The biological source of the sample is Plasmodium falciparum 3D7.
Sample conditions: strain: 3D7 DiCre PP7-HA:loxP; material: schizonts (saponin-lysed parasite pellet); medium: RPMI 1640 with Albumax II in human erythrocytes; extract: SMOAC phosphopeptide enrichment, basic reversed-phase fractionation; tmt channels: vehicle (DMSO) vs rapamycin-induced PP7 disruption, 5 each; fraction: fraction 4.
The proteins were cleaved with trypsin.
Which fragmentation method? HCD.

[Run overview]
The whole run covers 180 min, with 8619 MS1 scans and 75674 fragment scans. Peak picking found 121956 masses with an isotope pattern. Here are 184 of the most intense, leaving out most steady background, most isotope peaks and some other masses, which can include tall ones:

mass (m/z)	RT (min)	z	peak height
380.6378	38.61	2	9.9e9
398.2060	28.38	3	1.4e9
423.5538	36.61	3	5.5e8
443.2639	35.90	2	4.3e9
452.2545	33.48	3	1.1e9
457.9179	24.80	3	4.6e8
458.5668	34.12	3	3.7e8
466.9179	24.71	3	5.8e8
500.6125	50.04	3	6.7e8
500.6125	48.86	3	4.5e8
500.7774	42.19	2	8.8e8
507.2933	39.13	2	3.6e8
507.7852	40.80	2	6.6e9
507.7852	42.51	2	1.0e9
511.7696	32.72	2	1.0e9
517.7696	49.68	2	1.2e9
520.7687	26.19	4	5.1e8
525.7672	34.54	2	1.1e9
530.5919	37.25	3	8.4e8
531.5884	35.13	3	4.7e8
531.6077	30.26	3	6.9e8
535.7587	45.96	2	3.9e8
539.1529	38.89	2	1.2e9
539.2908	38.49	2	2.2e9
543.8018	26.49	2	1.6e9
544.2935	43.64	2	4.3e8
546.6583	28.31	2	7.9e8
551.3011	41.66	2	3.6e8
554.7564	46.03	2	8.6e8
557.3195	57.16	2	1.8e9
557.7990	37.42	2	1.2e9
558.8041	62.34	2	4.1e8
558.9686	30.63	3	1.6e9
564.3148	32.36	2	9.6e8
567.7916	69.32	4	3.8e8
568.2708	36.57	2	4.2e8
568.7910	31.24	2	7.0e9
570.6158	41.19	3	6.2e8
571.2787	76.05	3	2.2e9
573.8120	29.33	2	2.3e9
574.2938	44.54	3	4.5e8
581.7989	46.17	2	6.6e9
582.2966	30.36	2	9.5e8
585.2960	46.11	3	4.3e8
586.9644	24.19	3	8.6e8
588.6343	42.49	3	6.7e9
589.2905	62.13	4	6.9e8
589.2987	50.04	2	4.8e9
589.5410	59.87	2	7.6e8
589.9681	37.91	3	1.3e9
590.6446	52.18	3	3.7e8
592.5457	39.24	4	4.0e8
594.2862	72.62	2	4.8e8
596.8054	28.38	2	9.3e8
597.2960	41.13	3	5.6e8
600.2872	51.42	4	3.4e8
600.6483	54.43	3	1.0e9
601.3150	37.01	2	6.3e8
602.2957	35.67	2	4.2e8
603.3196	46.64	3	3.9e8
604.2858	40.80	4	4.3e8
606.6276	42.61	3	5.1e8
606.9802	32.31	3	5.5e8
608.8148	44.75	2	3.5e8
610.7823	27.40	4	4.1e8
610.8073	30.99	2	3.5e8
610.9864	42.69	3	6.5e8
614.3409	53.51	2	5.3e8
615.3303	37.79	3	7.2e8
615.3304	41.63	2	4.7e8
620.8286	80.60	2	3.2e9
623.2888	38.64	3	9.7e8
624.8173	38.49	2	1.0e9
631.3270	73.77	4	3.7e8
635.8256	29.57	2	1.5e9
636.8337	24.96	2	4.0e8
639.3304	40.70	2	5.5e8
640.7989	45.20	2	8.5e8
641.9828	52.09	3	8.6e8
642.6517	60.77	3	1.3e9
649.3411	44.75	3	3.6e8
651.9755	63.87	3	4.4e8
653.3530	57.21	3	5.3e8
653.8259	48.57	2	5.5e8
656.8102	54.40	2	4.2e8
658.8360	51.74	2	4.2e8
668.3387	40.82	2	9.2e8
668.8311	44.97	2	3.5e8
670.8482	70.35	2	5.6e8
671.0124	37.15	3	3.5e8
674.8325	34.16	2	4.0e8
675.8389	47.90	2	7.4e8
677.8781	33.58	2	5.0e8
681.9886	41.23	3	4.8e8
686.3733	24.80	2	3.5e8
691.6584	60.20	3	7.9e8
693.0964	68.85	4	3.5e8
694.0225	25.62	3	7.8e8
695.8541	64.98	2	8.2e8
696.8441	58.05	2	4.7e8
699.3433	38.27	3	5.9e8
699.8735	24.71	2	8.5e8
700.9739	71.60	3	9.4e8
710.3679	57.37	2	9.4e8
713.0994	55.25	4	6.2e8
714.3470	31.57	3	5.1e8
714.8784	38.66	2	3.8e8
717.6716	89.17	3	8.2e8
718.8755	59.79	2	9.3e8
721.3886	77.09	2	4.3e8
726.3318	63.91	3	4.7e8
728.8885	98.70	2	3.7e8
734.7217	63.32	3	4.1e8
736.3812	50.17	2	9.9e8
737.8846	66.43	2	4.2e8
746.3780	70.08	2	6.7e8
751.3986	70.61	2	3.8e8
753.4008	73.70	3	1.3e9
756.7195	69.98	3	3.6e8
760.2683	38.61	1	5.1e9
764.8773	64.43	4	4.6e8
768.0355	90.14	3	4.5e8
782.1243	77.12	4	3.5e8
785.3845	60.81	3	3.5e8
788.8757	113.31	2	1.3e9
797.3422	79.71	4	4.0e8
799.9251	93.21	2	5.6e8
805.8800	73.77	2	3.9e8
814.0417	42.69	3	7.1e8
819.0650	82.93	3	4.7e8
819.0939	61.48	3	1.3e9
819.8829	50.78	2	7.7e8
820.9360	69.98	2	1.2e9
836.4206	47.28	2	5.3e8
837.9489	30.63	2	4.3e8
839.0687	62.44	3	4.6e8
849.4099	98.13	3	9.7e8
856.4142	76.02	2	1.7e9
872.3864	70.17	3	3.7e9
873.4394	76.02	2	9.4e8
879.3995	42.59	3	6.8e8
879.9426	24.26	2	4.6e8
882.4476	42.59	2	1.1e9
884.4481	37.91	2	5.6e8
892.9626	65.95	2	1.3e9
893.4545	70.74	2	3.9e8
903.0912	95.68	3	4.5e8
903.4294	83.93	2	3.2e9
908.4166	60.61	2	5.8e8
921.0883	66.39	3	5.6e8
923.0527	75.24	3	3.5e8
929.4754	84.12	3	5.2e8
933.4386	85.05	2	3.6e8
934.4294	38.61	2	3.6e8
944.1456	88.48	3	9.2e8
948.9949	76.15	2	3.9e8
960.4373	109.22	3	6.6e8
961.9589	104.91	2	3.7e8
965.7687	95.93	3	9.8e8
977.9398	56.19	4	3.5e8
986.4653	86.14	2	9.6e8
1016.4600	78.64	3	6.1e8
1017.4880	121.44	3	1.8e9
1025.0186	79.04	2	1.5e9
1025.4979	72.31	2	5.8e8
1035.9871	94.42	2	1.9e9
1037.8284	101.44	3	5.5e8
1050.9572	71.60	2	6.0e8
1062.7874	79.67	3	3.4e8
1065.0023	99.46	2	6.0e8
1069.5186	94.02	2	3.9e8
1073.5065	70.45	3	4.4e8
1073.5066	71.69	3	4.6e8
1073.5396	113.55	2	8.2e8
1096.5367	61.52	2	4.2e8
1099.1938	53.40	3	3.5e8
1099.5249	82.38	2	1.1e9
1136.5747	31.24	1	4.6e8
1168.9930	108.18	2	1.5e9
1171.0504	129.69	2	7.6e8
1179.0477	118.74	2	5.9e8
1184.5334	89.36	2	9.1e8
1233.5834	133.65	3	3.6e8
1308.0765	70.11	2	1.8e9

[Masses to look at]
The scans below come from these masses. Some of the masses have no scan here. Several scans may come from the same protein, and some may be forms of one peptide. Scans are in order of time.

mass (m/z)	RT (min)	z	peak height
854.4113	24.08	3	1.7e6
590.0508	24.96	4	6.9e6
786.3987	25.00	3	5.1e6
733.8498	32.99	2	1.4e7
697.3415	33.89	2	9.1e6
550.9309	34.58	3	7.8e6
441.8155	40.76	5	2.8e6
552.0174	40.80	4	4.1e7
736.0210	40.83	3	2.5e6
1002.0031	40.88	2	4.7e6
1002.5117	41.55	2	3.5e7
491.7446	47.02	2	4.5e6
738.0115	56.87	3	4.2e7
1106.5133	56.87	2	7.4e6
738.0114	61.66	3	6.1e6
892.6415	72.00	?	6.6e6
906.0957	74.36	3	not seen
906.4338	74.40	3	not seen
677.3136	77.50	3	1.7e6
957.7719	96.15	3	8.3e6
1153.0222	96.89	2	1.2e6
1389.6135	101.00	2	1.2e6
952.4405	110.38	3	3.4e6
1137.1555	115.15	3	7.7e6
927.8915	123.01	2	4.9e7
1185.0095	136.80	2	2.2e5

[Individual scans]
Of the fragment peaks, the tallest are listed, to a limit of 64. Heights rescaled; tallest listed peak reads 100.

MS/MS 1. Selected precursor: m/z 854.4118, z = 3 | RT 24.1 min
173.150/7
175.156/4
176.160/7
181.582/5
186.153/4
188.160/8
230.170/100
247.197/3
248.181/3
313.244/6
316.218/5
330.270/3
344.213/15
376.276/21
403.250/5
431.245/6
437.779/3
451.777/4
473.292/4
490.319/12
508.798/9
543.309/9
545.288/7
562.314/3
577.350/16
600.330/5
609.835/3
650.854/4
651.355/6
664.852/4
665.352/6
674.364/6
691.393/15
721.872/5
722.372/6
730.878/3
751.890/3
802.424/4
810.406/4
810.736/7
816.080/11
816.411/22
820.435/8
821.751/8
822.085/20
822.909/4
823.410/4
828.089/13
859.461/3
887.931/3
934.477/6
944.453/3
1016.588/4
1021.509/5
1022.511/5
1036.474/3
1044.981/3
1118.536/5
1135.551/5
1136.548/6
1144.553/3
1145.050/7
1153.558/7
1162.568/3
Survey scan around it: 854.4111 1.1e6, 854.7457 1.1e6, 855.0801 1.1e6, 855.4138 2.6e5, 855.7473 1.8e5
Suggested sequence: (tmt)-NSNK(tmt)NS(ph)NENSNENSNK(tmt) - very strong, 99%
From: Chloroquine resistance marker protein (PF3D7_1343800, C0H5G6)
Interpreted peaks: 230.170 whole tag | 376.276 y1 | 822.085 precursor-H3PO4^3+ iso1 | 577.350 y3 | 344.213 b1 | 691.393 y4 | 490.319 y2 | 508.798 b5^2+ | 543.309 b6-H3PO4^2+ | 820.435 y5 | 821.751 precursor-H3PO4^3+ | 545.288 b3 | 1136.548 y8 iso1 | 431.245 b2 | 674.364 y4-NH3 | 934.477 y6 | 722.372 b9-H3PO4^2+ iso1 | 665.352 b8-H3PO4^2+ iso1 | 1022.511 y7 iso1 | 1021.509 y7 | 721.872 b9-H3PO4^2+ | 316.218 a1 | 403.250 a2 | 1135.551 y8 | 600.330 b7-H3PO4^2+ | 1118.536 y8-NH3 | 451.777 b4^2+ | 802.424 y5-H2O | 1016.588 b5 | 664.852 b8-H3PO4^2+ | 473.292 y2-NH3

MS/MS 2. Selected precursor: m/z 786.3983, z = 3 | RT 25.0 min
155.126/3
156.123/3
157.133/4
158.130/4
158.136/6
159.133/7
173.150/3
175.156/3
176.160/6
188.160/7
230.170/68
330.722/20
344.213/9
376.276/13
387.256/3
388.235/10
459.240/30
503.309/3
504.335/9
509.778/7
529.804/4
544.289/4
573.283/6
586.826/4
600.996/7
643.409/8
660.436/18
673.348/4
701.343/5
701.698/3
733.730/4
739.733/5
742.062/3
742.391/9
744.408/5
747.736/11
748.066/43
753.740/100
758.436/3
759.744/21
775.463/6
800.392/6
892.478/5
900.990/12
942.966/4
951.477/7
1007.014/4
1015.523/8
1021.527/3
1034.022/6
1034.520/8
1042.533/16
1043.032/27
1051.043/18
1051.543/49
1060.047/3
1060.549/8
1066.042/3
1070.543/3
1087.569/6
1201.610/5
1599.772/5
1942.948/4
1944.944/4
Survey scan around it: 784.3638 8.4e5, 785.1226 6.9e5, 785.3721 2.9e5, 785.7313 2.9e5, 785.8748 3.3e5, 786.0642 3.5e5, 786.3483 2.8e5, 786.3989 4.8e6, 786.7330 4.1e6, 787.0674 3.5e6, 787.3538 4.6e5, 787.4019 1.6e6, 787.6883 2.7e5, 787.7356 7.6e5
Suggested sequence: (tmt)-NDNQK(tmt)NS(ph)NEDRQK(tmt) - very strong, 99%
From: Chloroquine resistance marker protein (PF3D7_1343800, C0H5G6)
Interpreted peaks: 753.740 precursor-H3PO4^3+ | 230.170 whole tag | 459.240 b2 | 330.722 y3^2+ | 660.436 y3 | 376.276 y1 | 900.990 y11-H3PO4^2+ | 388.235 y4^2+ | 504.335 y2 | 344.213 b1 | 643.409 y3-NH3 | 509.778 y6^2+ | 573.283 b3 | 1087.569 y7-H3PO4 | 800.392 b10-H3PO4^2+ | 775.463 y4 | 1599.772 b10-H3PO4 | 1201.610 y8-H3PO4 | 701.343 b4 | 586.826 b6^2+ | 673.348 a4 | 544.289 y7-H3PO4^2+ | 529.804 b5^2+ | 758.436 y4-NH3

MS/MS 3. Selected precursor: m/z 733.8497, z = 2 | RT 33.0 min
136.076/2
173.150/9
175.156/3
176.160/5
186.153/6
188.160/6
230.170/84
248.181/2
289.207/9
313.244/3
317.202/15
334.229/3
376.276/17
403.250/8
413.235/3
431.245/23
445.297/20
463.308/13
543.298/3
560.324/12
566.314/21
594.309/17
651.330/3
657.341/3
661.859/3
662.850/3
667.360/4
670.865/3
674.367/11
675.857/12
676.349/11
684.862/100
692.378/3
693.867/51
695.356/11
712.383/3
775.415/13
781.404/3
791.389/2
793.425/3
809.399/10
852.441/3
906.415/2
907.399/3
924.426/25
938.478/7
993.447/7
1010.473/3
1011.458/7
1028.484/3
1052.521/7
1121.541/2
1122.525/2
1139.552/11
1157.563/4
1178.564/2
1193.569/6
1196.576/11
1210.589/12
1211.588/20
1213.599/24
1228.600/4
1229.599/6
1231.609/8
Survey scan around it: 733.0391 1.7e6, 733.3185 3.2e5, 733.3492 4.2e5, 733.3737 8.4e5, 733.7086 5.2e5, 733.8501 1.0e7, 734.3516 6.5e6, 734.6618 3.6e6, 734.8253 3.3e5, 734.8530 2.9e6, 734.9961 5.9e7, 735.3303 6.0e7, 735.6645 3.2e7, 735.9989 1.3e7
Suggested sequence: (tmt)-SNYTNDS(ph)K(tmt) - very strong, 99%
From: Chloroquine resistance marker protein (PF3D7_1343800, C0H5G6)
Interpreted peaks: 684.862 precursor-H3PO4^2+ | 230.170 whole tag | 924.426 b6 | 431.245 b2 | 566.314 a3 | 445.297 y2-H3PO4 | 376.276 y1 | 594.309 b3 | 317.202 b1 | 775.415 y5-H3PO4 | 560.324 y3-H3PO4 | 674.367 y4-H3PO4 | 695.356 b4 | 809.399 b5 | 289.207 a1 | 403.250 a2 | 993.447 b7-H3PO4 | 938.478 y6-H3PO4 | 1052.521 y7-H3PO4 | 667.360 a4 | 781.404 a5 | 413.235 b2-H2O | 907.399 b6-NH3 | 906.415 b6-H2O | 136.076 immonium Y | 791.389 b5-H2O

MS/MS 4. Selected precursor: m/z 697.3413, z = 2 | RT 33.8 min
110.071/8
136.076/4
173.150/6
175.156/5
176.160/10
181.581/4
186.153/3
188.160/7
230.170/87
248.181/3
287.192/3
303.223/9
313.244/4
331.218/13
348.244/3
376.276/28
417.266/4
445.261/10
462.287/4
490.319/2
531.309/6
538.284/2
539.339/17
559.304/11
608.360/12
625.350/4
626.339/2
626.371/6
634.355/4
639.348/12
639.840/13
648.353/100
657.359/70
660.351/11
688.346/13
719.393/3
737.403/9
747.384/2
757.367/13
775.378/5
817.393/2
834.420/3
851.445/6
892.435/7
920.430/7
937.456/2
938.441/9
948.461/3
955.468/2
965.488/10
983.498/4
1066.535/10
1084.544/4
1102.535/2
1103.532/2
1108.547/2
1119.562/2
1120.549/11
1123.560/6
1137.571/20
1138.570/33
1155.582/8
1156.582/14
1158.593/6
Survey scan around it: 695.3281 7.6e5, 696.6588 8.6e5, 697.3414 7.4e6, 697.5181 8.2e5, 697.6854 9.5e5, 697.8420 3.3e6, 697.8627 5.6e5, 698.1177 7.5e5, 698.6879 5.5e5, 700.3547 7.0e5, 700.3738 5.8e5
Suggested sequence: (tmt)-TNNES(ph)YK(tmt) - very strong, 99%
From: Chloroquine resistance marker protein (PF3D7_1343800, C0H5G6)
Interpreted peaks: 648.353 precursor-H3PO4^2+ | 230.170 whole tag | 376.276 y1 | 539.339 y2 | 331.218 b1 | 688.346 b4 | 757.367 b5-H3PO4 | 608.360 y3-H3PO4 | 559.304 b3 | 660.351 a4 | 445.261 b2 | 965.488 y6-H3PO4 | 737.403 y4-H3PO4 | 303.223 a1 | 920.430 b6-H3PO4 | 851.445 y5-H3PO4 | 531.309 a3 | 417.266 a2 | 136.076 immonium Y

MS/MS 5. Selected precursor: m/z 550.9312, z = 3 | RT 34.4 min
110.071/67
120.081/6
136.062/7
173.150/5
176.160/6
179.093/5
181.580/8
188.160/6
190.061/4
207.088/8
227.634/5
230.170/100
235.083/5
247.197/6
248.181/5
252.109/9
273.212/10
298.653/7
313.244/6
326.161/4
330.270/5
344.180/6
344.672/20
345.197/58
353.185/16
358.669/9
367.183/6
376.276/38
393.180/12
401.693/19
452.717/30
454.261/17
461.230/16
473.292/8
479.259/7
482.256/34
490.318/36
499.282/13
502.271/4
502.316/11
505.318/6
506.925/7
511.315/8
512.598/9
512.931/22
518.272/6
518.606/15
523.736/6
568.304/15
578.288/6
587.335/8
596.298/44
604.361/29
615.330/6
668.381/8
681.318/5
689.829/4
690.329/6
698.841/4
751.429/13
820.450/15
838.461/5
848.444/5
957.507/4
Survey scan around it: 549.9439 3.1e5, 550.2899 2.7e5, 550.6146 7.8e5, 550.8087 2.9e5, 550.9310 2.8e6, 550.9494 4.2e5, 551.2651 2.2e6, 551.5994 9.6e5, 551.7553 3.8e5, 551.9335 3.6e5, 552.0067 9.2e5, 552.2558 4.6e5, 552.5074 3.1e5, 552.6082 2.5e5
Suggested sequence: (tmt)-DHNHS(ph)FNNK(tmt) - very strong, 99%
From: Chloroquine resistance marker protein (PF3D7_1343800, C0H5G6)
Interpreted peaks: 230.170 whole tag | 110.071 immonium H | 345.197 b1 | 596.298 b3 | 376.276 y1 | 490.318 y2 | 482.256 b2 | 604.361 y3 | 401.693 b5-H3PO4^2+ | 454.261 a2 | 820.450 y5-H3PO4 | 568.304 a3 | 751.429 y4 | 252.109 internal HN | 358.669 b4-NH3^2+ | 587.335 y3-NH3 | 473.292 y2-NH3 | 298.653 b3^2+ | 479.259 y6-H3PO4^2+ | 120.081 immonium F | 518.272 precursor-H3PO4^3+ | 578.288 b3-H2O | 367.183 b4^2+ | 957.507 y6-H3PO4

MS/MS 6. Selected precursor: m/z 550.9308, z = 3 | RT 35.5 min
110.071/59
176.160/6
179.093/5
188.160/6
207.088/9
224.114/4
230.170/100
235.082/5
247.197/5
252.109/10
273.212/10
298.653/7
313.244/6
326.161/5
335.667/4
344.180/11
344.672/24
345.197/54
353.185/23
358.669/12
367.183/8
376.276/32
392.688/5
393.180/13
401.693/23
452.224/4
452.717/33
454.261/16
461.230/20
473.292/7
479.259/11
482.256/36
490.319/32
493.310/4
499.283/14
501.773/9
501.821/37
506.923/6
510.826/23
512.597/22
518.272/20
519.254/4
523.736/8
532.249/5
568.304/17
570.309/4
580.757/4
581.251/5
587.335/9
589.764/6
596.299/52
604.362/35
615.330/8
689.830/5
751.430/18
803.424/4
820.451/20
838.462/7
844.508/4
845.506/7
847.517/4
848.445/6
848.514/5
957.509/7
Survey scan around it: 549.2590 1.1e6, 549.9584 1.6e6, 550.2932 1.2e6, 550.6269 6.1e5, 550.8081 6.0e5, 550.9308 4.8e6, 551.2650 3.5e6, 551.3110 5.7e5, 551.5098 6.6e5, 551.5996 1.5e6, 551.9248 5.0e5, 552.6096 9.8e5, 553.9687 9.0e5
The same precursor as scan 5. Shared peaks include scan 5's b2, b3, b3^2+, b4^2+, y1, y2, y3 and y4.
Suggested sequence: (tmt)-DHNHS(ph)FNNK(tmt) - very strong, 99%
From: Chloroquine resistance marker protein (PF3D7_1343800, C0H5G6)
Interpreted peaks: 230.170 whole tag | 110.071 immonium H | 345.197 b1 | 596.299 b3 | 482.256 b2 | 604.362 y3 | 490.319 y2 | 376.276 y1 | 401.693 b5-H3PO4^2+ | 820.451 y5-H3PO4 | 518.272 precursor-H3PO4^3+ | 751.430 y4 | 568.304 a3 | 454.261 a2 | 358.669 b4-NH3^2+ | 479.259 y6-H3PO4^2+ | 252.109 internal HN | 587.335 y3-NH3 | 367.183 b4^2+ | 473.292 y2-NH3 | 298.653 b3^2+ | 957.509 y6-H3PO4 | 532.249 b7-H3PO4^2+ | 224.114 internal HN-CO

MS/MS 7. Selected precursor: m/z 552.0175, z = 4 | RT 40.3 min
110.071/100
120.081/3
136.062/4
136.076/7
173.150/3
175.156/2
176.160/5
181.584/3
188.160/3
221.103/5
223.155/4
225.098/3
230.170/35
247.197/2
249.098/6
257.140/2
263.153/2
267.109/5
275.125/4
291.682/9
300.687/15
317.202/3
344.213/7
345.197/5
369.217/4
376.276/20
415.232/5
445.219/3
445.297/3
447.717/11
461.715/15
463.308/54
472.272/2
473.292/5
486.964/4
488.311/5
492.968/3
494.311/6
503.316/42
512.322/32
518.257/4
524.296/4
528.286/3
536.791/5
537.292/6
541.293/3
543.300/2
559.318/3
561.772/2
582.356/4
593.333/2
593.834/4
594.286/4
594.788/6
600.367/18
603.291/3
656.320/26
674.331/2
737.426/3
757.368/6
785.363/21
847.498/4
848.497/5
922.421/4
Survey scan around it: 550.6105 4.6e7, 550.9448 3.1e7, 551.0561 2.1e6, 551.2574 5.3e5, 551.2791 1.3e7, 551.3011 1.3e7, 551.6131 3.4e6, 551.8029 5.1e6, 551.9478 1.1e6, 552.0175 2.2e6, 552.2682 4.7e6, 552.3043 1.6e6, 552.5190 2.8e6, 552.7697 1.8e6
Suggested sequence: (tmt)-NQS(ph)DEHISTFHHSK(tmt) - very strong, 99%
From: Chloroquine resistance marker protein (PF3D7_1343800, C0H5G6)
Interpreted peaks: 110.071 immonium H | 463.308 y2 | 230.170 whole tag | 656.320 b4-H3PO4 | 785.363 b5-H3PO4 | 376.276 y1 | 600.367 y3 | 300.687 y3^2+ | 461.715 b6-H3PO4^2+ | 291.682 y3-H2O^2+ | 344.213 b1 | 537.292 y7^2+ iso1 | 249.098 internal EH-H2O | 267.109 internal EH | 536.791 y7^2+ | 582.356 y3-H2O | 369.217 y4^2+ | 223.155 y2-H2O^2+ | 518.257 b7-H3PO4^2+ | 275.125 internal HH | 922.421 b6-H3PO4 | 120.081 immonium F | 225.098 internal HS | 445.297 y2-H2O | 737.426 y4 | 541.293 b3-H3PO4 | 561.772 b8-H3PO4^2+ | 472.272 b2 | 593.333 y8^2+

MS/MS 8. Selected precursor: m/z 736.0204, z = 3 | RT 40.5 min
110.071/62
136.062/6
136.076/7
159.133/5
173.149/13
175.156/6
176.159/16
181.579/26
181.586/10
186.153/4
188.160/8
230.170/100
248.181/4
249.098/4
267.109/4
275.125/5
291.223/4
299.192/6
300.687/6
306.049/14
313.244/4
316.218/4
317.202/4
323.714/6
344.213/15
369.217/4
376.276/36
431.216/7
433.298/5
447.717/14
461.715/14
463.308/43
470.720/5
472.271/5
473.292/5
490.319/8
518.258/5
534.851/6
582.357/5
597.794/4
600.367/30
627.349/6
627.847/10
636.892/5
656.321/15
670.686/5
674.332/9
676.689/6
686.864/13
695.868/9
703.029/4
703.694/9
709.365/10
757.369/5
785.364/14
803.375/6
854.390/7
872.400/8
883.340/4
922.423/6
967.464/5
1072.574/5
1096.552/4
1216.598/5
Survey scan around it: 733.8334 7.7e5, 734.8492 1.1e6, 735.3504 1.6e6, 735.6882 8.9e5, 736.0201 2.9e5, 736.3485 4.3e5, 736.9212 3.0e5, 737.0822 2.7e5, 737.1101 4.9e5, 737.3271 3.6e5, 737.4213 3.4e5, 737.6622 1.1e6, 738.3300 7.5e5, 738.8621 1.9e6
Suggested sequence: (tmt)-NQS(ph)DEHISTFHHSK(tmt) as its M+1 isotope - strong, 95%
From: Chloroquine resistance marker protein (PF3D7_1343800, C0H5G6)
Interpreted peaks: 230.170 whole tag | 110.071 immonium H | 463.308 y2 | 376.276 y1 | 600.367 y3 | 656.321 b4-H3PO4 | 344.213 b1 | 785.364 b5-H3PO4 | 461.715 b6-H3PO4^2+ | 922.423 b6-H3PO4 | 300.687 y3^2+ | 472.271 b2 | 582.357 y3-H2O | 518.258 b7-H3PO4^2+ | 1072.574 y7 | 703.029 precursor-H3PO4^3+ | 316.218 a1 | 883.340 b5 | 369.217 y4^2+

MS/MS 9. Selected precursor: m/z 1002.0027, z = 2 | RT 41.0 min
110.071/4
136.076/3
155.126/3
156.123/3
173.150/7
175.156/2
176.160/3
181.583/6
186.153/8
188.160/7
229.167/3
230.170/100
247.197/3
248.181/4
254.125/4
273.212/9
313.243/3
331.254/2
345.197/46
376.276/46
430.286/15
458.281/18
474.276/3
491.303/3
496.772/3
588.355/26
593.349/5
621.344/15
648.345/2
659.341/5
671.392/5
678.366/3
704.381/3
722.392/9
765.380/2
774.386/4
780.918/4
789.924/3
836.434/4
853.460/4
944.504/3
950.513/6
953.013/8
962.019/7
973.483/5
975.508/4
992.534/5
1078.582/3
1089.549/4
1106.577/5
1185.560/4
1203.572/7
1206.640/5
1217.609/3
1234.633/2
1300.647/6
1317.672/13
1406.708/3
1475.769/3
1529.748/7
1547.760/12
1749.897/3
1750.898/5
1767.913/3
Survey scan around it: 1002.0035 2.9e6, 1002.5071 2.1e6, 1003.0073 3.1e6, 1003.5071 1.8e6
Suggested sequence: (tmt)-DIYTNRNQT(ph)PDK(tmt) - very strong, 99%
From: Chloroquine resistance marker protein (PF3D7_1343800, C0H5G6)
Interpreted peaks: 230.170 whole tag | 376.276 y1 | 345.197 b1 | 588.355 y3 | 458.281 b2 | 621.344 b3 | 430.286 a2 | 1317.672 b9-H3PO4 | 722.392 b4 | 953.013 precursor-H3PO4^2+ | 1529.748 b11-H3PO4 | 1206.640 a8 | 1106.577 b7 | 659.341 b9-H3PO4^2+ | 992.534 b6 | 671.392 y4-H3PO4 | 593.349 a3 | 975.508 b6-NH3 | 1089.549 b7-NH3 | 836.434 b5 | 780.918 y11-H3PO4^2+ | 1078.582 a7 | 496.772 b6^2+ | 1217.609 b8-NH3 | 474.276 y2-NH3 | 136.076 immonium Y | 491.303 y2 | 704.381 b4-H2O | 1234.633 b8 | 765.380 b11-H3PO4^2+

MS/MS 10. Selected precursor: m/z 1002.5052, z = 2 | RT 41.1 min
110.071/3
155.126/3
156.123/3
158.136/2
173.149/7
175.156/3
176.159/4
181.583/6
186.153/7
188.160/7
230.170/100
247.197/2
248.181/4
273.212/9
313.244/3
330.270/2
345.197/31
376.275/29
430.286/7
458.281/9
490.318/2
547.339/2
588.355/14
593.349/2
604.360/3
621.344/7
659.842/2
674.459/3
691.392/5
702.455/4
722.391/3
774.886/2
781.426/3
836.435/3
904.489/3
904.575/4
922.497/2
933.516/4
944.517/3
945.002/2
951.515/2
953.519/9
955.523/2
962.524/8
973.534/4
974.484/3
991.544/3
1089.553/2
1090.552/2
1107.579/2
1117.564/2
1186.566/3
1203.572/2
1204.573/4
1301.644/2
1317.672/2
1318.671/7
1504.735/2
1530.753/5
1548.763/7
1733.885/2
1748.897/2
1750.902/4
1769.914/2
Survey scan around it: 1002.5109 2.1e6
Suggested sequence: (tmt)-DIYTNRNQT(ph)PDK(tmt) as its M+1 isotope - moderate, 75%; (tmt)-DIYTNRN(deam)QT(ph)PDK(tmt) - very weak, 20%
From: Chloroquine resistance marker protein (PF3D7_1343800, C0H5G6)
Interpreted peaks (top candidate): 230.170 whole tag | 345.197 b1 | 376.275 y1 | 588.355 y3 | 458.281 b2 | 430.286 a2 | 1318.671 b9-H3PO4 iso1 | 621.344 b3 | 722.391 b4 | 836.435 b5 | 1317.672 b9-H3PO4 | 1090.552 b7-NH3 iso1 | 593.349 a3 | 1089.553 b7-NH3

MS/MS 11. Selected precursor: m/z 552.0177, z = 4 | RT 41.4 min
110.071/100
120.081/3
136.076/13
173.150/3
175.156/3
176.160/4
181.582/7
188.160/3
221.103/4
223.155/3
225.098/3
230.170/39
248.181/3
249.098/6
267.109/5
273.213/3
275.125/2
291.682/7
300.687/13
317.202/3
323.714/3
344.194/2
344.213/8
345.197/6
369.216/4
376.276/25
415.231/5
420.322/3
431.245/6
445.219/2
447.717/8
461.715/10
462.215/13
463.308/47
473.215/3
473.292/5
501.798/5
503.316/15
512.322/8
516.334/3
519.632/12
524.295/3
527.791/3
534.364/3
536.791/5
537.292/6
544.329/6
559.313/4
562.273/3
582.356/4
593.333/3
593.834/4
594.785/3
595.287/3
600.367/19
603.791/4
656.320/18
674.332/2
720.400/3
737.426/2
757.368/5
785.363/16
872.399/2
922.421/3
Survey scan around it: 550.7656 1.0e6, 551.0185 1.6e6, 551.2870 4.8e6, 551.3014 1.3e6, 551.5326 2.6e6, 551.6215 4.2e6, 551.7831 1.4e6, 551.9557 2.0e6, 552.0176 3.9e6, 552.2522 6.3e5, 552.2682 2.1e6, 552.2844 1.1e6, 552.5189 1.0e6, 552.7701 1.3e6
The same precursor as scan 7. Recurring here: that scan's y1, y2, y3, y3^2+, y4, y4^2+, y7^2+ and y8^2+.
Suggested sequence: (tmt)-NQS(ph)DEHISTFHHSK(tmt) - very strong, 99%
From: Chloroquine resistance marker protein (PF3D7_1343800, C0H5G6)
Interpreted peaks: 110.071 immonium H | 463.308 y2 | 230.170 whole tag | 376.276 y1 | 600.367 y3 | 656.320 b4-H3PO4 | 785.363 b5-H3PO4 | 300.687 y3^2+ | 461.715 b6-H3PO4^2+ | 344.213 b1 | 291.682 y3-H2O^2+ | 249.098 internal EH-H2O | 537.292 y7^2+ iso1 | 267.109 internal EH | 536.791 y7^2+ | 582.356 y3-H2O | 369.216 y4^2+ | 593.834 y8^2+ iso1 | 120.081 immonium F | 922.421 b6-H3PO4 | 593.333 y8^2+ | 720.400 y4-NH3 | 225.098 internal HS | 223.155 y2-H2O^2+ | 473.215 internal STFH | 275.125 internal HH | 737.426 y4

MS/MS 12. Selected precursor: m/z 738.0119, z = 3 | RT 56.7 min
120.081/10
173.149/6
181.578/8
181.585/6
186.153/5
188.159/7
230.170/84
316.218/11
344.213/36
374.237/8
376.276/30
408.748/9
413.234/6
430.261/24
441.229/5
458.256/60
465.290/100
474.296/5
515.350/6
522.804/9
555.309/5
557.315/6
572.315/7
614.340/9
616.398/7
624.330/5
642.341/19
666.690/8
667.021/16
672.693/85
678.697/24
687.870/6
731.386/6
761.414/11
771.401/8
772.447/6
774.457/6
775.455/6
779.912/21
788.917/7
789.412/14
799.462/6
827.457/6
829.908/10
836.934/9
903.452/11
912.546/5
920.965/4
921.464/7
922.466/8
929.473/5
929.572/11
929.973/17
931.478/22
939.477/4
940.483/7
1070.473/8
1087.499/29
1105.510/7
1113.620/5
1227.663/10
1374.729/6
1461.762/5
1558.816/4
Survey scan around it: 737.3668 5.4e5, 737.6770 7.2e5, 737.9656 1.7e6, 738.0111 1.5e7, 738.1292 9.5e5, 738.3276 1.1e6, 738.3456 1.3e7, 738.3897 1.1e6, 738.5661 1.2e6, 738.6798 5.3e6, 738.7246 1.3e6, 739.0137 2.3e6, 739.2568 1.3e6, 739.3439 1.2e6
Suggested sequence: (tmt)-NNPSFNS(ph)DIS(ph)NTRK(tmt) - very strong, 99%
From: Chloroquine resistance marker protein (PF3D7_1343800, C0H5G6)
Interpreted peaks: 465.290 y6-H3PO4^2+ | 230.170 whole tag | 458.256 b2 | 344.213 b1 | 376.276 y1 | 1087.499 b8-H3PO4 | 430.261 a2 | 642.341 b4 | 789.412 b5 | 316.218 a1 | 929.572 y6-H3PO4 | 761.414 a5 | 903.452 b6 | 120.081 immonium F | 408.748 y5-H3PO4^2+ | 522.804 y7-H3PO4^2+ | 771.401 b5-H2O | 374.237 y4^2+ | 616.398 y3-NH3 | 515.350 y2-NH3 | 441.229 b2-NH3 | 624.330 b4-H2O | 555.309 b3

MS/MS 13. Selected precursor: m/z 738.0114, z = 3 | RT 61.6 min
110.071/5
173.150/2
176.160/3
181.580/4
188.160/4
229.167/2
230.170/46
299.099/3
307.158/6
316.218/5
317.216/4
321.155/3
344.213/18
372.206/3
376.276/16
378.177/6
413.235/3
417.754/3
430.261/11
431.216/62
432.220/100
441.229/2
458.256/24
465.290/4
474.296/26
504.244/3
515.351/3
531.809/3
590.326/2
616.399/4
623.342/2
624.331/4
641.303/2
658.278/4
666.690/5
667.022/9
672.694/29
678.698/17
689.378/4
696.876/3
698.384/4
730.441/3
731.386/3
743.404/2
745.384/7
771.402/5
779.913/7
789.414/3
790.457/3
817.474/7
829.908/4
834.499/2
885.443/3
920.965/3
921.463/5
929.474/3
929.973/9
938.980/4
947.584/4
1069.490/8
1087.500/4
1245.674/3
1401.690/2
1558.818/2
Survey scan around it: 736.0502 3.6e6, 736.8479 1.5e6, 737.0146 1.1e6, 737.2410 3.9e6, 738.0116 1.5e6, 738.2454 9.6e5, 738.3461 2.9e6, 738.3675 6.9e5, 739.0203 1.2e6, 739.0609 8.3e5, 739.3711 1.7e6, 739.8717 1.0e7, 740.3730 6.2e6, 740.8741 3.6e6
Same precursor as scan 12, but 5 min later. A modification may sit on another residue here, which would move the fragments between the two sites. Shared peaks include that scan's b1, b2 and y1.
Suggested sequence: (tmt)-NNPS(ph)FNS(ph)DISNTRK(tmt) - very strong, 99%
From: Chloroquine resistance marker protein (PF3D7_1343800, C0H5G6)
Interpreted peaks: 230.170 whole tag | 474.296 y6^2+ | 458.256 b2 | 344.213 b1 | 376.276 y1 | 430.261 a2 | 817.474 y5-NH3 | 316.218 a1 | 771.402 b5-H3PO4 | 624.331 b4-H3PO4 | 465.290 y6-H2O^2+ | 616.399 y3-NH3 | 317.216 y3^2+ | 947.584 y6 | 730.441 y4-NH3 | 417.754 y5^2+ | 1245.674 y9-H3PO4 | 885.443 b6-H3PO4 | 515.351 y2-NH3 | 531.809 y7^2+ | 696.876 y10-H3PO4^2+ | 441.229 b2-NH3 | 623.342 y9-H3PO4^2+ | 834.499 y5

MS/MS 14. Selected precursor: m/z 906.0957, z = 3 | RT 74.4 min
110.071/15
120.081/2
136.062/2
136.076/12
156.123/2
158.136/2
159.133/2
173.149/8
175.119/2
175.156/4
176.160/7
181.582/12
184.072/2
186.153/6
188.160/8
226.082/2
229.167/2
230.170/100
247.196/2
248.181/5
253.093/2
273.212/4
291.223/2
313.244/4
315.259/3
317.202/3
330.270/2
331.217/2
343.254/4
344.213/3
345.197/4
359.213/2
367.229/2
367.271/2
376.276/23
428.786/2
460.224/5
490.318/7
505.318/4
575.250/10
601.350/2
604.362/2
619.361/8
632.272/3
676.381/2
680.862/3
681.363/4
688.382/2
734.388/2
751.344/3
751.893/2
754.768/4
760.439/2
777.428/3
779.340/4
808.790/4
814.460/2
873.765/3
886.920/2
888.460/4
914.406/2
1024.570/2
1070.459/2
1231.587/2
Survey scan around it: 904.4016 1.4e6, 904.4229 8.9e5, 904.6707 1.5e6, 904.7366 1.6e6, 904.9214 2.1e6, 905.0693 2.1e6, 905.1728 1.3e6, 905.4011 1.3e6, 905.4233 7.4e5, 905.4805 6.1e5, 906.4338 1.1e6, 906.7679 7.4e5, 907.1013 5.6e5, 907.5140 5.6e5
Suggested sequence: (tmt)-DDDGFYQT(ph)C(cam)K(tmt)TIDENK(tmt) - weak, 45%; (tmt)-DDDGFYQTC(cam)K(tmt)T(ph)IDENK(tmt) - weak, 45%; (tmt)-DDDGFY(ph)QTC(cam)K(tmt)TIDENK(tmt) - very weak, 10%
From: Chloroquine resistance marker protein (PF3D7_1343800, C0H5G6)
Interpreted peaks (top candidate): 230.170 whole tag | 376.276 y1 | 136.076 immonium Y | 575.250 b3 | 619.361 y3 | 490.318 y2 | 460.224 b2 | 345.197 b1 | 779.340 b5 | 632.272 b4 | 751.344 a5 | 317.202 a1 | 601.350 y3-H2O | 120.081 immonium F | 734.388 y4 | 1070.459 b7

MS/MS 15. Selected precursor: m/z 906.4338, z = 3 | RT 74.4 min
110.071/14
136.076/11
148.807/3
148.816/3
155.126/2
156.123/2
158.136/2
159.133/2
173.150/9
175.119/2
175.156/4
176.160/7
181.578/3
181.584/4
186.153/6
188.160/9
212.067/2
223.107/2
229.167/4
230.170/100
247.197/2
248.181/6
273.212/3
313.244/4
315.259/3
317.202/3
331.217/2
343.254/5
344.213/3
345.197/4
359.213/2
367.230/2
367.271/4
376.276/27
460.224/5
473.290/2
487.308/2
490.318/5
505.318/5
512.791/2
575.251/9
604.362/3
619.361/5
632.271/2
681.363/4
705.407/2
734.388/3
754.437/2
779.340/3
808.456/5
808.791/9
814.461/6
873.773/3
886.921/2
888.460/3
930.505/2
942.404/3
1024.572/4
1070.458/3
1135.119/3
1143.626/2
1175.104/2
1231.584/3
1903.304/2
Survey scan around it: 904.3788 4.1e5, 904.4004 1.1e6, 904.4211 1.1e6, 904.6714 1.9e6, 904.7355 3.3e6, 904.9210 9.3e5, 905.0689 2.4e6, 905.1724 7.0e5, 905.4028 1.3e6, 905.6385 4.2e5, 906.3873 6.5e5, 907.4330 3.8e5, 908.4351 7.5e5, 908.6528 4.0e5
Suggested sequence: (tmt)-DDDGFYQTC(cam)K(tmt)T(ph)IDENK(tmt) as its M+1 isotope - moderate, 75%; (tmt)-DDDGFYQT(ph)C(cam)K(tmt)TIDENK(tmt) as its M+1 isotope - very weak, 20%
From: Chloroquine resistance marker protein (PF3D7_1343800, C0H5G6)
Interpreted peaks (top candidate): 230.170 whole tag | 376.276 y1 | 136.076 immonium Y | 575.251 b3 | 460.224 b2 | 490.318 y2 | 619.361 y3 | 345.197 b1 | 779.340 b5 | 317.202 a1 | 942.404 b6 | 1070.458 b7 | 734.388 y4 | 473.290 y2-NH3 | 632.271 b4 | 930.505 y6-H3PO4

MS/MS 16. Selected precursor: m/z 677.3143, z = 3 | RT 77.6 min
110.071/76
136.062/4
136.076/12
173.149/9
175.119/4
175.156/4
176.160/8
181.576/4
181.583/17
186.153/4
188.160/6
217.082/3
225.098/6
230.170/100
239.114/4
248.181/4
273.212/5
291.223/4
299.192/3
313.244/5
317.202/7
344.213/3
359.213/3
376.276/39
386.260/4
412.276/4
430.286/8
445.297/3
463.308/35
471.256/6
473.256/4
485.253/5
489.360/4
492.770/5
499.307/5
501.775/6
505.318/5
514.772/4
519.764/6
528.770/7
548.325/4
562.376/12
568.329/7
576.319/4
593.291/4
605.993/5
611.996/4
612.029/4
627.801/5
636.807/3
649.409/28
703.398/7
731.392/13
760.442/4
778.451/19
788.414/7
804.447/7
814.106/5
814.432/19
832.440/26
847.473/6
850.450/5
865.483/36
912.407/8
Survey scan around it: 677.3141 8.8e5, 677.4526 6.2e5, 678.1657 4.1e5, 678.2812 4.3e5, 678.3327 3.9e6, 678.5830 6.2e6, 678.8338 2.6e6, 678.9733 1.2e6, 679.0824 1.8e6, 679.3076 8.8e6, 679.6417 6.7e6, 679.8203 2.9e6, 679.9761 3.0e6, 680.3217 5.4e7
Suggested sequence: (tmt)-SLS(ph)S(ph)YTHSESVSK(tmt) - very weak, 30%; (tmt)-SLS(ph)SY(ph)THSESVSK(tmt) - very weak, 25%; (tmt)-SLS(ph)SYTHS(ph)ESVSK(tmt) - very weak, 15%; (tmt)-SLS(ph)SYT(ph)HSESVSK(tmt) - very weak, 10%
From: Chloroquine resistance marker protein (PF3D7_1343800, C0H5G6)
Interpreted peaks (top candidate): 230.170 whole tag | 110.071 immonium H | 376.276 y1 | 865.483 y6 | 463.308 y2 | 649.409 y4 | 778.451 y5 | 562.376 y3 | 136.076 immonium Y | 430.286 b2 | 317.202 b1 | 847.473 y6-H2O | 225.098 internal HS | 501.775 y7^2+ | 492.770 y7-H2O^2+ | 499.307 b3-H3PO4 | 760.442 y5-H2O | 239.114 internal TH | 412.276 b2-H2O | 217.082 internal SE | 445.297 y2-H2O

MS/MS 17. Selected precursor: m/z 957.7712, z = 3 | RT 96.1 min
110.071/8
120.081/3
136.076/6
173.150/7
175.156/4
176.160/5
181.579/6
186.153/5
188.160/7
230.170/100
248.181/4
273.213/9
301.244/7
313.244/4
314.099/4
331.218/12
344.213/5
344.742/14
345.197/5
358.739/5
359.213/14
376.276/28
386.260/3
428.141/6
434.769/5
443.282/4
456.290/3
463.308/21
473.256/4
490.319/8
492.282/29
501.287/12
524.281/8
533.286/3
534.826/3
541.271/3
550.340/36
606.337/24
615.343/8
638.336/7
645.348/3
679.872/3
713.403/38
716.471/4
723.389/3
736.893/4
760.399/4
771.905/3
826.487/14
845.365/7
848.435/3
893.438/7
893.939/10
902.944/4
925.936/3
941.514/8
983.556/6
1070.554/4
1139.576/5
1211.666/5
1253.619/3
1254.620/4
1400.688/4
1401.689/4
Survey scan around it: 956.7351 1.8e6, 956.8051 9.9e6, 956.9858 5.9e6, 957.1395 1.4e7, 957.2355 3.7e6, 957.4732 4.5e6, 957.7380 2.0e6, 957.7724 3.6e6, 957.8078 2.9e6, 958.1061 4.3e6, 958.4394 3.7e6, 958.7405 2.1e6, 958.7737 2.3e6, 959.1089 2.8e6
Suggested sequence: (tmt)-EK(tmt)M(ox)S(ph)DIDFNS(ph)EDIYSSK(tmt) - very strong, 99%
From: Chloroquine resistance marker protein (PF3D7_1343800, C0H5G6)
Interpreted peaks: 230.170 whole tag | 713.403 y4 | 550.340 y3 | 376.276 y1 | 463.308 y2 | 359.213 b1 | 826.487 y5 | 331.218 a1 | 941.514 y6 | 524.281 b5-H3PO4^2+ | 638.336 b7-H3PO4^2+ | 136.076 immonium Y | 358.739 b2^2+ | 1139.576 y8-H3PO4 | 716.471 b2 | 1401.689 y10-H3PO4 iso1 | 1254.620 y9-H3PO4 iso1 | 1400.688 y10-H3PO4 | 1070.554 y7 | 120.081 immonium F | 1253.619 y9-H3PO4

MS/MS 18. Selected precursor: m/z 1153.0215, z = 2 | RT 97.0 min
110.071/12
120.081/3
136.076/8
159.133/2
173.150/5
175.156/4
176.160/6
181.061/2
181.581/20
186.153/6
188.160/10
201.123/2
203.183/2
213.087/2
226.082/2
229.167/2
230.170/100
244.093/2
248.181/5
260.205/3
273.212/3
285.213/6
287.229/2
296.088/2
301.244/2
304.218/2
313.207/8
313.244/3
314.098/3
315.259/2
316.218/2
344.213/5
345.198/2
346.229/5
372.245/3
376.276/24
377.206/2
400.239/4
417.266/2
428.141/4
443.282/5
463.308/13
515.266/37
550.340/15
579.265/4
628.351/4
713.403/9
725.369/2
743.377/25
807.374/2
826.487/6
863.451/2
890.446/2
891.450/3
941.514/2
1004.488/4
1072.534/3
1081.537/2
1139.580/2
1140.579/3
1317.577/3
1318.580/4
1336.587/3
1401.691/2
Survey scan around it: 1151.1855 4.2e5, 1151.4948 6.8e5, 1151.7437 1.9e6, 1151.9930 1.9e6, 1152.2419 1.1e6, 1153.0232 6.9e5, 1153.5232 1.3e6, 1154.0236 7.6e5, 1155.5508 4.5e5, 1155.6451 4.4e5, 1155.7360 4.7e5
Compared with scan 17, the neutral mass is about 566.26 Da lighter. Shared peaks include scan 17's y1, y2, y3, y4, y5 and y6.
Suggested sequence: (tmt)-M(ox)SDIDFNS(ph)EDIYSSK(tmt) - very strong, 99%
From: Chloroquine resistance marker protein (PF3D7_1343800, C0H5G6)
Interpreted peaks: 230.170 whole tag | 515.266 b3-CH4SO | 743.377 b5-CH4SO | 376.276 y1 | 550.340 y3 | 463.308 y2 | 713.403 y4 | 136.076 immonium Y | 826.487 y5 | 400.239 b2-CH4SO | 1004.488 b7-CH4SO | 628.351 b4-CH4SO | 579.265 b3 | 1140.579 y8-H3PO4 iso1 | 120.081 immonium F | 807.374 b5 | 377.206 b1 | 941.514 y6 | 1139.580 y8-H3PO4 | 890.446 b6-CH4SO

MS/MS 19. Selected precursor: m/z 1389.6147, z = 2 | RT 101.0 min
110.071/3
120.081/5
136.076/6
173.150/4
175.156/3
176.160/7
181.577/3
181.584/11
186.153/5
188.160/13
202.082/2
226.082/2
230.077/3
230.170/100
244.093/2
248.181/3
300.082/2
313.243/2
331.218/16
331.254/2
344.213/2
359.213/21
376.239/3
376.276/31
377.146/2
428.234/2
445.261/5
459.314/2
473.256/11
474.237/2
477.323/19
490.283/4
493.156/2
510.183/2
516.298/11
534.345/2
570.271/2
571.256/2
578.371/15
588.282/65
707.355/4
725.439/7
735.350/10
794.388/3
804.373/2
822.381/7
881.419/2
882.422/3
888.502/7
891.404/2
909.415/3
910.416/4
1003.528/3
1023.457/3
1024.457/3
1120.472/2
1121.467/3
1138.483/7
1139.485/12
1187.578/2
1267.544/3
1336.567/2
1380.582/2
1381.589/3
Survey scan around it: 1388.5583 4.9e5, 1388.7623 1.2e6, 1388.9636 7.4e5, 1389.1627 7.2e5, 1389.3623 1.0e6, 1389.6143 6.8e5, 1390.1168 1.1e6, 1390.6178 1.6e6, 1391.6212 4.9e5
Suggested sequence: (tmt)-ENDFSSNDQNIS(ph)DDYFTTK(tmt) - very strong, 99%
From: Chloroquine resistance marker protein (PF3D7_1343800, C0H5G6)
Interpreted peaks: 230.170 whole tag | 588.282 b3 | 376.276 y1 | 359.213 b1 | 477.323 y2 | 331.218 a1 | 578.371 y3 | 473.256 b2 | 735.350 b4 | 1138.483 b8 | 888.502 y5 | 725.439 y4 | 822.381 b5 | 136.076 immonium Y | 445.261 a2 | 120.081 immonium F | 707.355 a4 | 910.416 b6 iso1 | 1121.467 b8-NH3 | 1003.528 y6 | 909.415 b6 | 794.388 a5 | 230.077 internal ND | 1024.457 b7 iso1 | 1267.544 y8-H2O | 1023.457 b7 | 891.404 b6-H2O | 571.256 b3-NH3 | 377.146 internal NDF | 881.419 a6 | 202.082 internal SN | 804.373 b5-H2O | 1187.578 y8-H3PO4 | 1120.472 b8-H2O | 244.093 internal DQ | 570.271 b3-H2O | 1380.582 b10 | 459.314 y2-H2O

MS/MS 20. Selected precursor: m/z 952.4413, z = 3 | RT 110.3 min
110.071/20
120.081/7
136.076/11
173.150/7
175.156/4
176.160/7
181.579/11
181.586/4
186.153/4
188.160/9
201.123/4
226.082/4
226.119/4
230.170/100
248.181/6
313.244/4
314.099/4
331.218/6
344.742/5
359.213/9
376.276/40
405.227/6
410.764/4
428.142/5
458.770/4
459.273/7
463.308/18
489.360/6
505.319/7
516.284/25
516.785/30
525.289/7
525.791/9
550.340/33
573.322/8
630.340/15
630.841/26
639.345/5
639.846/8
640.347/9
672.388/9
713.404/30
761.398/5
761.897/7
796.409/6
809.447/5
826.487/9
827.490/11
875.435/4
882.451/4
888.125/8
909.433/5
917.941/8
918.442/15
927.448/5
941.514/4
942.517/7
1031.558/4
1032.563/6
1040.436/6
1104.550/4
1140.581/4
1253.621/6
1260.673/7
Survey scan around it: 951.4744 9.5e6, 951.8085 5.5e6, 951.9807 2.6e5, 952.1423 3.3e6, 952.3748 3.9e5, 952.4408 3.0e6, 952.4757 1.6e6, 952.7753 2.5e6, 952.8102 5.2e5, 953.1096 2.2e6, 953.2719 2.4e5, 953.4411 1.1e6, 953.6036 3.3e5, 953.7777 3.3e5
Compared with scan 17, this peptide measures about 15.99 Da lighter. The peaks in common include that scan's b1, y1, y2, y3, y4, y5 and y6.
Suggested sequence: (tmt)-EK(tmt)MS(ph)DIDFNS(ph)EDIYSSK(tmt) - very strong, 99%
From: Chloroquine resistance marker protein (PF3D7_1343800, C0H5G6)
Interpreted peaks: 230.170 whole tag | 376.276 y1 | 550.340 y3 | 713.404 y4 | 516.785 b5-H3PO4^2+ iso1 | 516.284 b5-H3PO4^2+ | 463.308 y2 | 630.340 b7-H3PO4^2+ | 136.076 immonium Y | 359.213 b1 | 826.487 y5 | 120.081 immonium F | 1253.621 y9-H3PO4 | 331.218 a1 | 941.514 y6 | 458.770 b4-H3PO4^2+ | 1031.558 b5-H3PO4

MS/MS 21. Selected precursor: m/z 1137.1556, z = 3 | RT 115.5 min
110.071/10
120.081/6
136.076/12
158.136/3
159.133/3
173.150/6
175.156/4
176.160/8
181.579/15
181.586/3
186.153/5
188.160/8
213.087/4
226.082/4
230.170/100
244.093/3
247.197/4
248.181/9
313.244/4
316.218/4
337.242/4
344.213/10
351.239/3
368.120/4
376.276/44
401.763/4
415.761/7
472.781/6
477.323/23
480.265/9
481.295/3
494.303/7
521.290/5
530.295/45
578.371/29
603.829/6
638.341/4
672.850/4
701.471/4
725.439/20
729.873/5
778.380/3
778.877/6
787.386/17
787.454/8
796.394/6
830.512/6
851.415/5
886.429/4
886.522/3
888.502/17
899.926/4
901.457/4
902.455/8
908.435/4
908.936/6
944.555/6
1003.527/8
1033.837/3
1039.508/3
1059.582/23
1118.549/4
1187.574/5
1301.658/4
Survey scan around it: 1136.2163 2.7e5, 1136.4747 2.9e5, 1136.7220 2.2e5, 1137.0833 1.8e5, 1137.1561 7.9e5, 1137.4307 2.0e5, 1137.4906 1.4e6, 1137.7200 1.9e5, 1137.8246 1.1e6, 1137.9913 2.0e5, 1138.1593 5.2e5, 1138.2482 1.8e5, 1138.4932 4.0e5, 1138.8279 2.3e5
Against scan 19, this peptide measures about 631.23 Da heavier. Recurring here: scan 19's y1, y2, y3, y4, y5 and y6.
Suggested sequence: (tmt)-NK(tmt)ENDFS(ph)S(ph)NDQNIS(ph)DDYFTTK(tmt) - strong, 90%
From: Chloroquine resistance marker protein (PF3D7_1343800, C0H5G6)
Interpreted peaks: 230.170 whole tag | 530.295 b5^2+ | 376.276 y1 | 578.371 y3 | 1059.582 b5 | 477.323 y2 | 725.439 y4 | 888.502 y5 | 136.076 immonium Y | 344.213 b1 | 1003.527 y6 | 415.761 b3^2+ | 603.829 b6^2+ | 472.781 b4^2+ | 830.512 b3 | 120.081 immonium F | 944.555 b4 | 1187.574 y8-H3PO4 | 521.290 b5-H2O^2+ | 226.082 internal EN-H2O | 638.341 b7-H3PO4^2+ | 701.471 b2 | 1118.549 y7 | 316.218 a1 | 244.093 internal EN | 351.239 b2^2+

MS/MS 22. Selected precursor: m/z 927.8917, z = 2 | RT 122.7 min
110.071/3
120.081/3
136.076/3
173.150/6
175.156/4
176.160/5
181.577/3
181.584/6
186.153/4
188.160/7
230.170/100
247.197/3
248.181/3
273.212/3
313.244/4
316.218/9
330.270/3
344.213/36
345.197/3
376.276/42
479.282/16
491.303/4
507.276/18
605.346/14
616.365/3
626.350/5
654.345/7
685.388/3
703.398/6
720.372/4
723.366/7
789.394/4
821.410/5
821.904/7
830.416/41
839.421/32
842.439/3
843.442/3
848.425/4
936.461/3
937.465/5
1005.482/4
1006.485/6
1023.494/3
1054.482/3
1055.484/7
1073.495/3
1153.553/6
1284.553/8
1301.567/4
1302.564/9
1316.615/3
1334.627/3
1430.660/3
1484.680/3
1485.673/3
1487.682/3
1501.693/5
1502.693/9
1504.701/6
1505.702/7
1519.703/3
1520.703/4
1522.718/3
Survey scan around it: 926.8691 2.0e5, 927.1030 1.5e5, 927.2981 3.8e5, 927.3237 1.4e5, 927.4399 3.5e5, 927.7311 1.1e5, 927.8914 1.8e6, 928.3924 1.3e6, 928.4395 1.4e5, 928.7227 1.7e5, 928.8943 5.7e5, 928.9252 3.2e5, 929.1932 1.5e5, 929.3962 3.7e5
Suggested sequence: (tmt)-NYFS(ph)FS(ph)DNDK(tmt) - very strong, 99%
From: Chloroquine resistance marker protein (PF3D7_1343800, C0H5G6)
Interpreted peaks: 230.170 whole tag | 376.276 y1 | 344.213 b1 | 507.276 b2 | 479.282 a2 | 605.346 y3 | 316.218 a1 | 723.366 b4-H3PO4 | 654.345 b3 | 626.350 a3 | 789.394 y5-H3PO4 | 720.372 y4 | 491.303 y2 | 936.461 y6-H3PO4 | 136.076 immonium Y | 120.081 immonium F

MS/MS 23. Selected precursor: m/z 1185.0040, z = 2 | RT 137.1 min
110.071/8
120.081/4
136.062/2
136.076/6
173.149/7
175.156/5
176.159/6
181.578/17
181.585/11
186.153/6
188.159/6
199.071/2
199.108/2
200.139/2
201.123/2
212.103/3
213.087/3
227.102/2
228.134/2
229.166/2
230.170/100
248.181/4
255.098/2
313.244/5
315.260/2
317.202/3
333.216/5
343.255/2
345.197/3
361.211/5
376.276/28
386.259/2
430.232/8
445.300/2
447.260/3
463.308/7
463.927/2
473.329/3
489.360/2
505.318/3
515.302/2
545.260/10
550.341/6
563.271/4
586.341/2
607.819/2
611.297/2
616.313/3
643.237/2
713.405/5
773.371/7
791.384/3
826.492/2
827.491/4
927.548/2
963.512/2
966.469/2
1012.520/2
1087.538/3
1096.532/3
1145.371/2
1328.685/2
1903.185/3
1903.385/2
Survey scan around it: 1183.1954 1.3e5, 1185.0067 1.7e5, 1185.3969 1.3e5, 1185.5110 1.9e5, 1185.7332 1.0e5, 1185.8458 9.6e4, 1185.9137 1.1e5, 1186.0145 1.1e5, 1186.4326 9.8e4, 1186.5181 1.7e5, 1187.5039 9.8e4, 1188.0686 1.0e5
Against scan 18, this peptide measures about 63.96 Da heavier. Recurring here: scan 18's y1, y2, y3, y4 and y5. Shifted by that mass: that scan's b3 to 643.237.
Suggested sequence: (tmt)-MS(ph)DIDFNS(ph)EDIYSSK(tmt) - very strong, 99%
From: Chloroquine resistance marker protein (PF3D7_1343800, C0H5G6)
Interpreted peaks: 230.170 whole tag | 376.276 y1 | 545.260 b3-H3PO4 | 430.232 b2-H3PO4 | 773.371 b5-H3PO4 | 463.308 y2 | 550.341 y3 | 136.076 immonium Y | 713.405 y4 | 361.211 b1 | 333.216 a1 | 120.081 immonium F | 826.492 y5 | 643.237 b3 | 445.300 y2-H2O

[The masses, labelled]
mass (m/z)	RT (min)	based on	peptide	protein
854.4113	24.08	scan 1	(tmt)-NSNK(tmt)NS(ph)NENSNENSNK(tmt)	Chloroquine resistance marker protein (C0H5G6)
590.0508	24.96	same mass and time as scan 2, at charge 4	(tmt)-NDNQK(tmt)NS(ph)NEDRQK(tmt)	Chloroquine resistance marker protein (C0H5G6)
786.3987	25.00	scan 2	(tmt)-NDNQK(tmt)NS(ph)NEDRQK(tmt)	Chloroquine resistance marker protein (C0H5G6)
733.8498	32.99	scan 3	(tmt)-SNYTNDS(ph)K(tmt)	Chloroquine resistance marker protein (C0H5G6)
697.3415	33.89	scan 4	(tmt)-TNNES(ph)YK(tmt)	Chloroquine resistance marker protein (C0H5G6)
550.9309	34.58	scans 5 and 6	(tmt)-DHNHS(ph)FNNK(tmt)	Chloroquine resistance marker protein (C0H5G6)
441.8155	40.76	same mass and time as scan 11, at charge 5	(tmt)-NQS(ph)DEHISTFHHSK(tmt)	Chloroquine resistance marker protein (C0H5G6)
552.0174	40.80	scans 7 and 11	(tmt)-NQS(ph)DEHISTFHHSK(tmt)	Chloroquine resistance marker protein (C0H5G6)
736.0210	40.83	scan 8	(tmt)-NQS(ph)DEHISTFHHSK(tmt) as its M+1 isotope	Chloroquine resistance marker protein (C0H5G6)
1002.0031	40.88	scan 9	(tmt)-DIYTNRNQT(ph)PDK(tmt)	Chloroquine resistance marker protein (C0H5G6)
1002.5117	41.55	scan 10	(tmt)-DIYTNRNQT(ph)PDK(tmt) as its M+1 isotope (uncertain)	Chloroquine resistance marker protein (C0H5G6)
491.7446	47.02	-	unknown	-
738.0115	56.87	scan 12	(tmt)-NNPSFNS(ph)DIS(ph)NTRK(tmt)	Chloroquine resistance marker protein (C0H5G6)
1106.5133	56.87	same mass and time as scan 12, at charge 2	(tmt)-NNPSFNS(ph)DIS(ph)NTRK(tmt)	Chloroquine resistance marker protein (C0H5G6)
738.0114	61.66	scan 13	(tmt)-NNPS(ph)FNS(ph)DISNTRK(tmt)	Chloroquine resistance marker protein (C0H5G6)
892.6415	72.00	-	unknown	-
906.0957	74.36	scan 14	(tmt)-DDDGFYQT(ph)C(cam)K(tmt)TIDENK(tmt) (site uncertain)	Chloroquine resistance marker protein (C0H5G6)
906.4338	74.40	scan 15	(tmt)-DDDGFYQTC(cam)K(tmt)T(ph)IDENK(tmt) as its M+1 isotope (site uncertain)	Chloroquine resistance marker protein (C0H5G6)
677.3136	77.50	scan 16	(tmt)-SLS(ph)S(ph)YTHSESVSK(tmt) (site uncertain)	Chloroquine resistance marker protein (C0H5G6)
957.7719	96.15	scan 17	(tmt)-EK(tmt)M(ox)S(ph)DIDFNS(ph)EDIYSSK(tmt)	Chloroquine resistance marker protein (C0H5G6)
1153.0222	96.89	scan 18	(tmt)-M(ox)SDIDFNS(ph)EDIYSSK(tmt)	Chloroquine resistance marker protein (C0H5G6)
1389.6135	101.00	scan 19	(tmt)-ENDFSSNDQNIS(ph)DDYFTTK(tmt)	Chloroquine resistance marker protein (C0H5G6)
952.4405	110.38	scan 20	(tmt)-EK(tmt)MS(ph)DIDFNS(ph)EDIYSSK(tmt)	Chloroquine resistance marker protein (C0H5G6)
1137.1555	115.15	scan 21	(tmt)-NK(tmt)ENDFS(ph)S(ph)NDQNIS(ph)DDYFTTK(tmt)	Chloroquine resistance marker protein (C0H5G6)
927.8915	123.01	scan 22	(tmt)-NYFS(ph)FS(ph)DNDK(tmt)	Chloroquine resistance marker protein (C0H5G6)
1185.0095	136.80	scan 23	(tmt)-MS(ph)DIDFNS(ph)EDIYSSK(tmt)	Chloroquine resistance marker protein (C0H5G6)

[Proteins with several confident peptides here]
- Scans 1, 2, 3, 4, 5, 6, 7, 8, 9, 10, 11, 12, 13, 14, 15, 16, 17, 18, 19, 20, 21, 22 and 23: 15 peptides of Chloroquine resistance marker protein (PF3D7_1343800, C0H5G6). These scans cover residues 254-261, 475-490, 494-502, 537-550, 587-624, 663-676, 681-690, 730-736, 1189-1201, 1461-1472, 1521-1536 and 1592-1604 of its 7594 residues.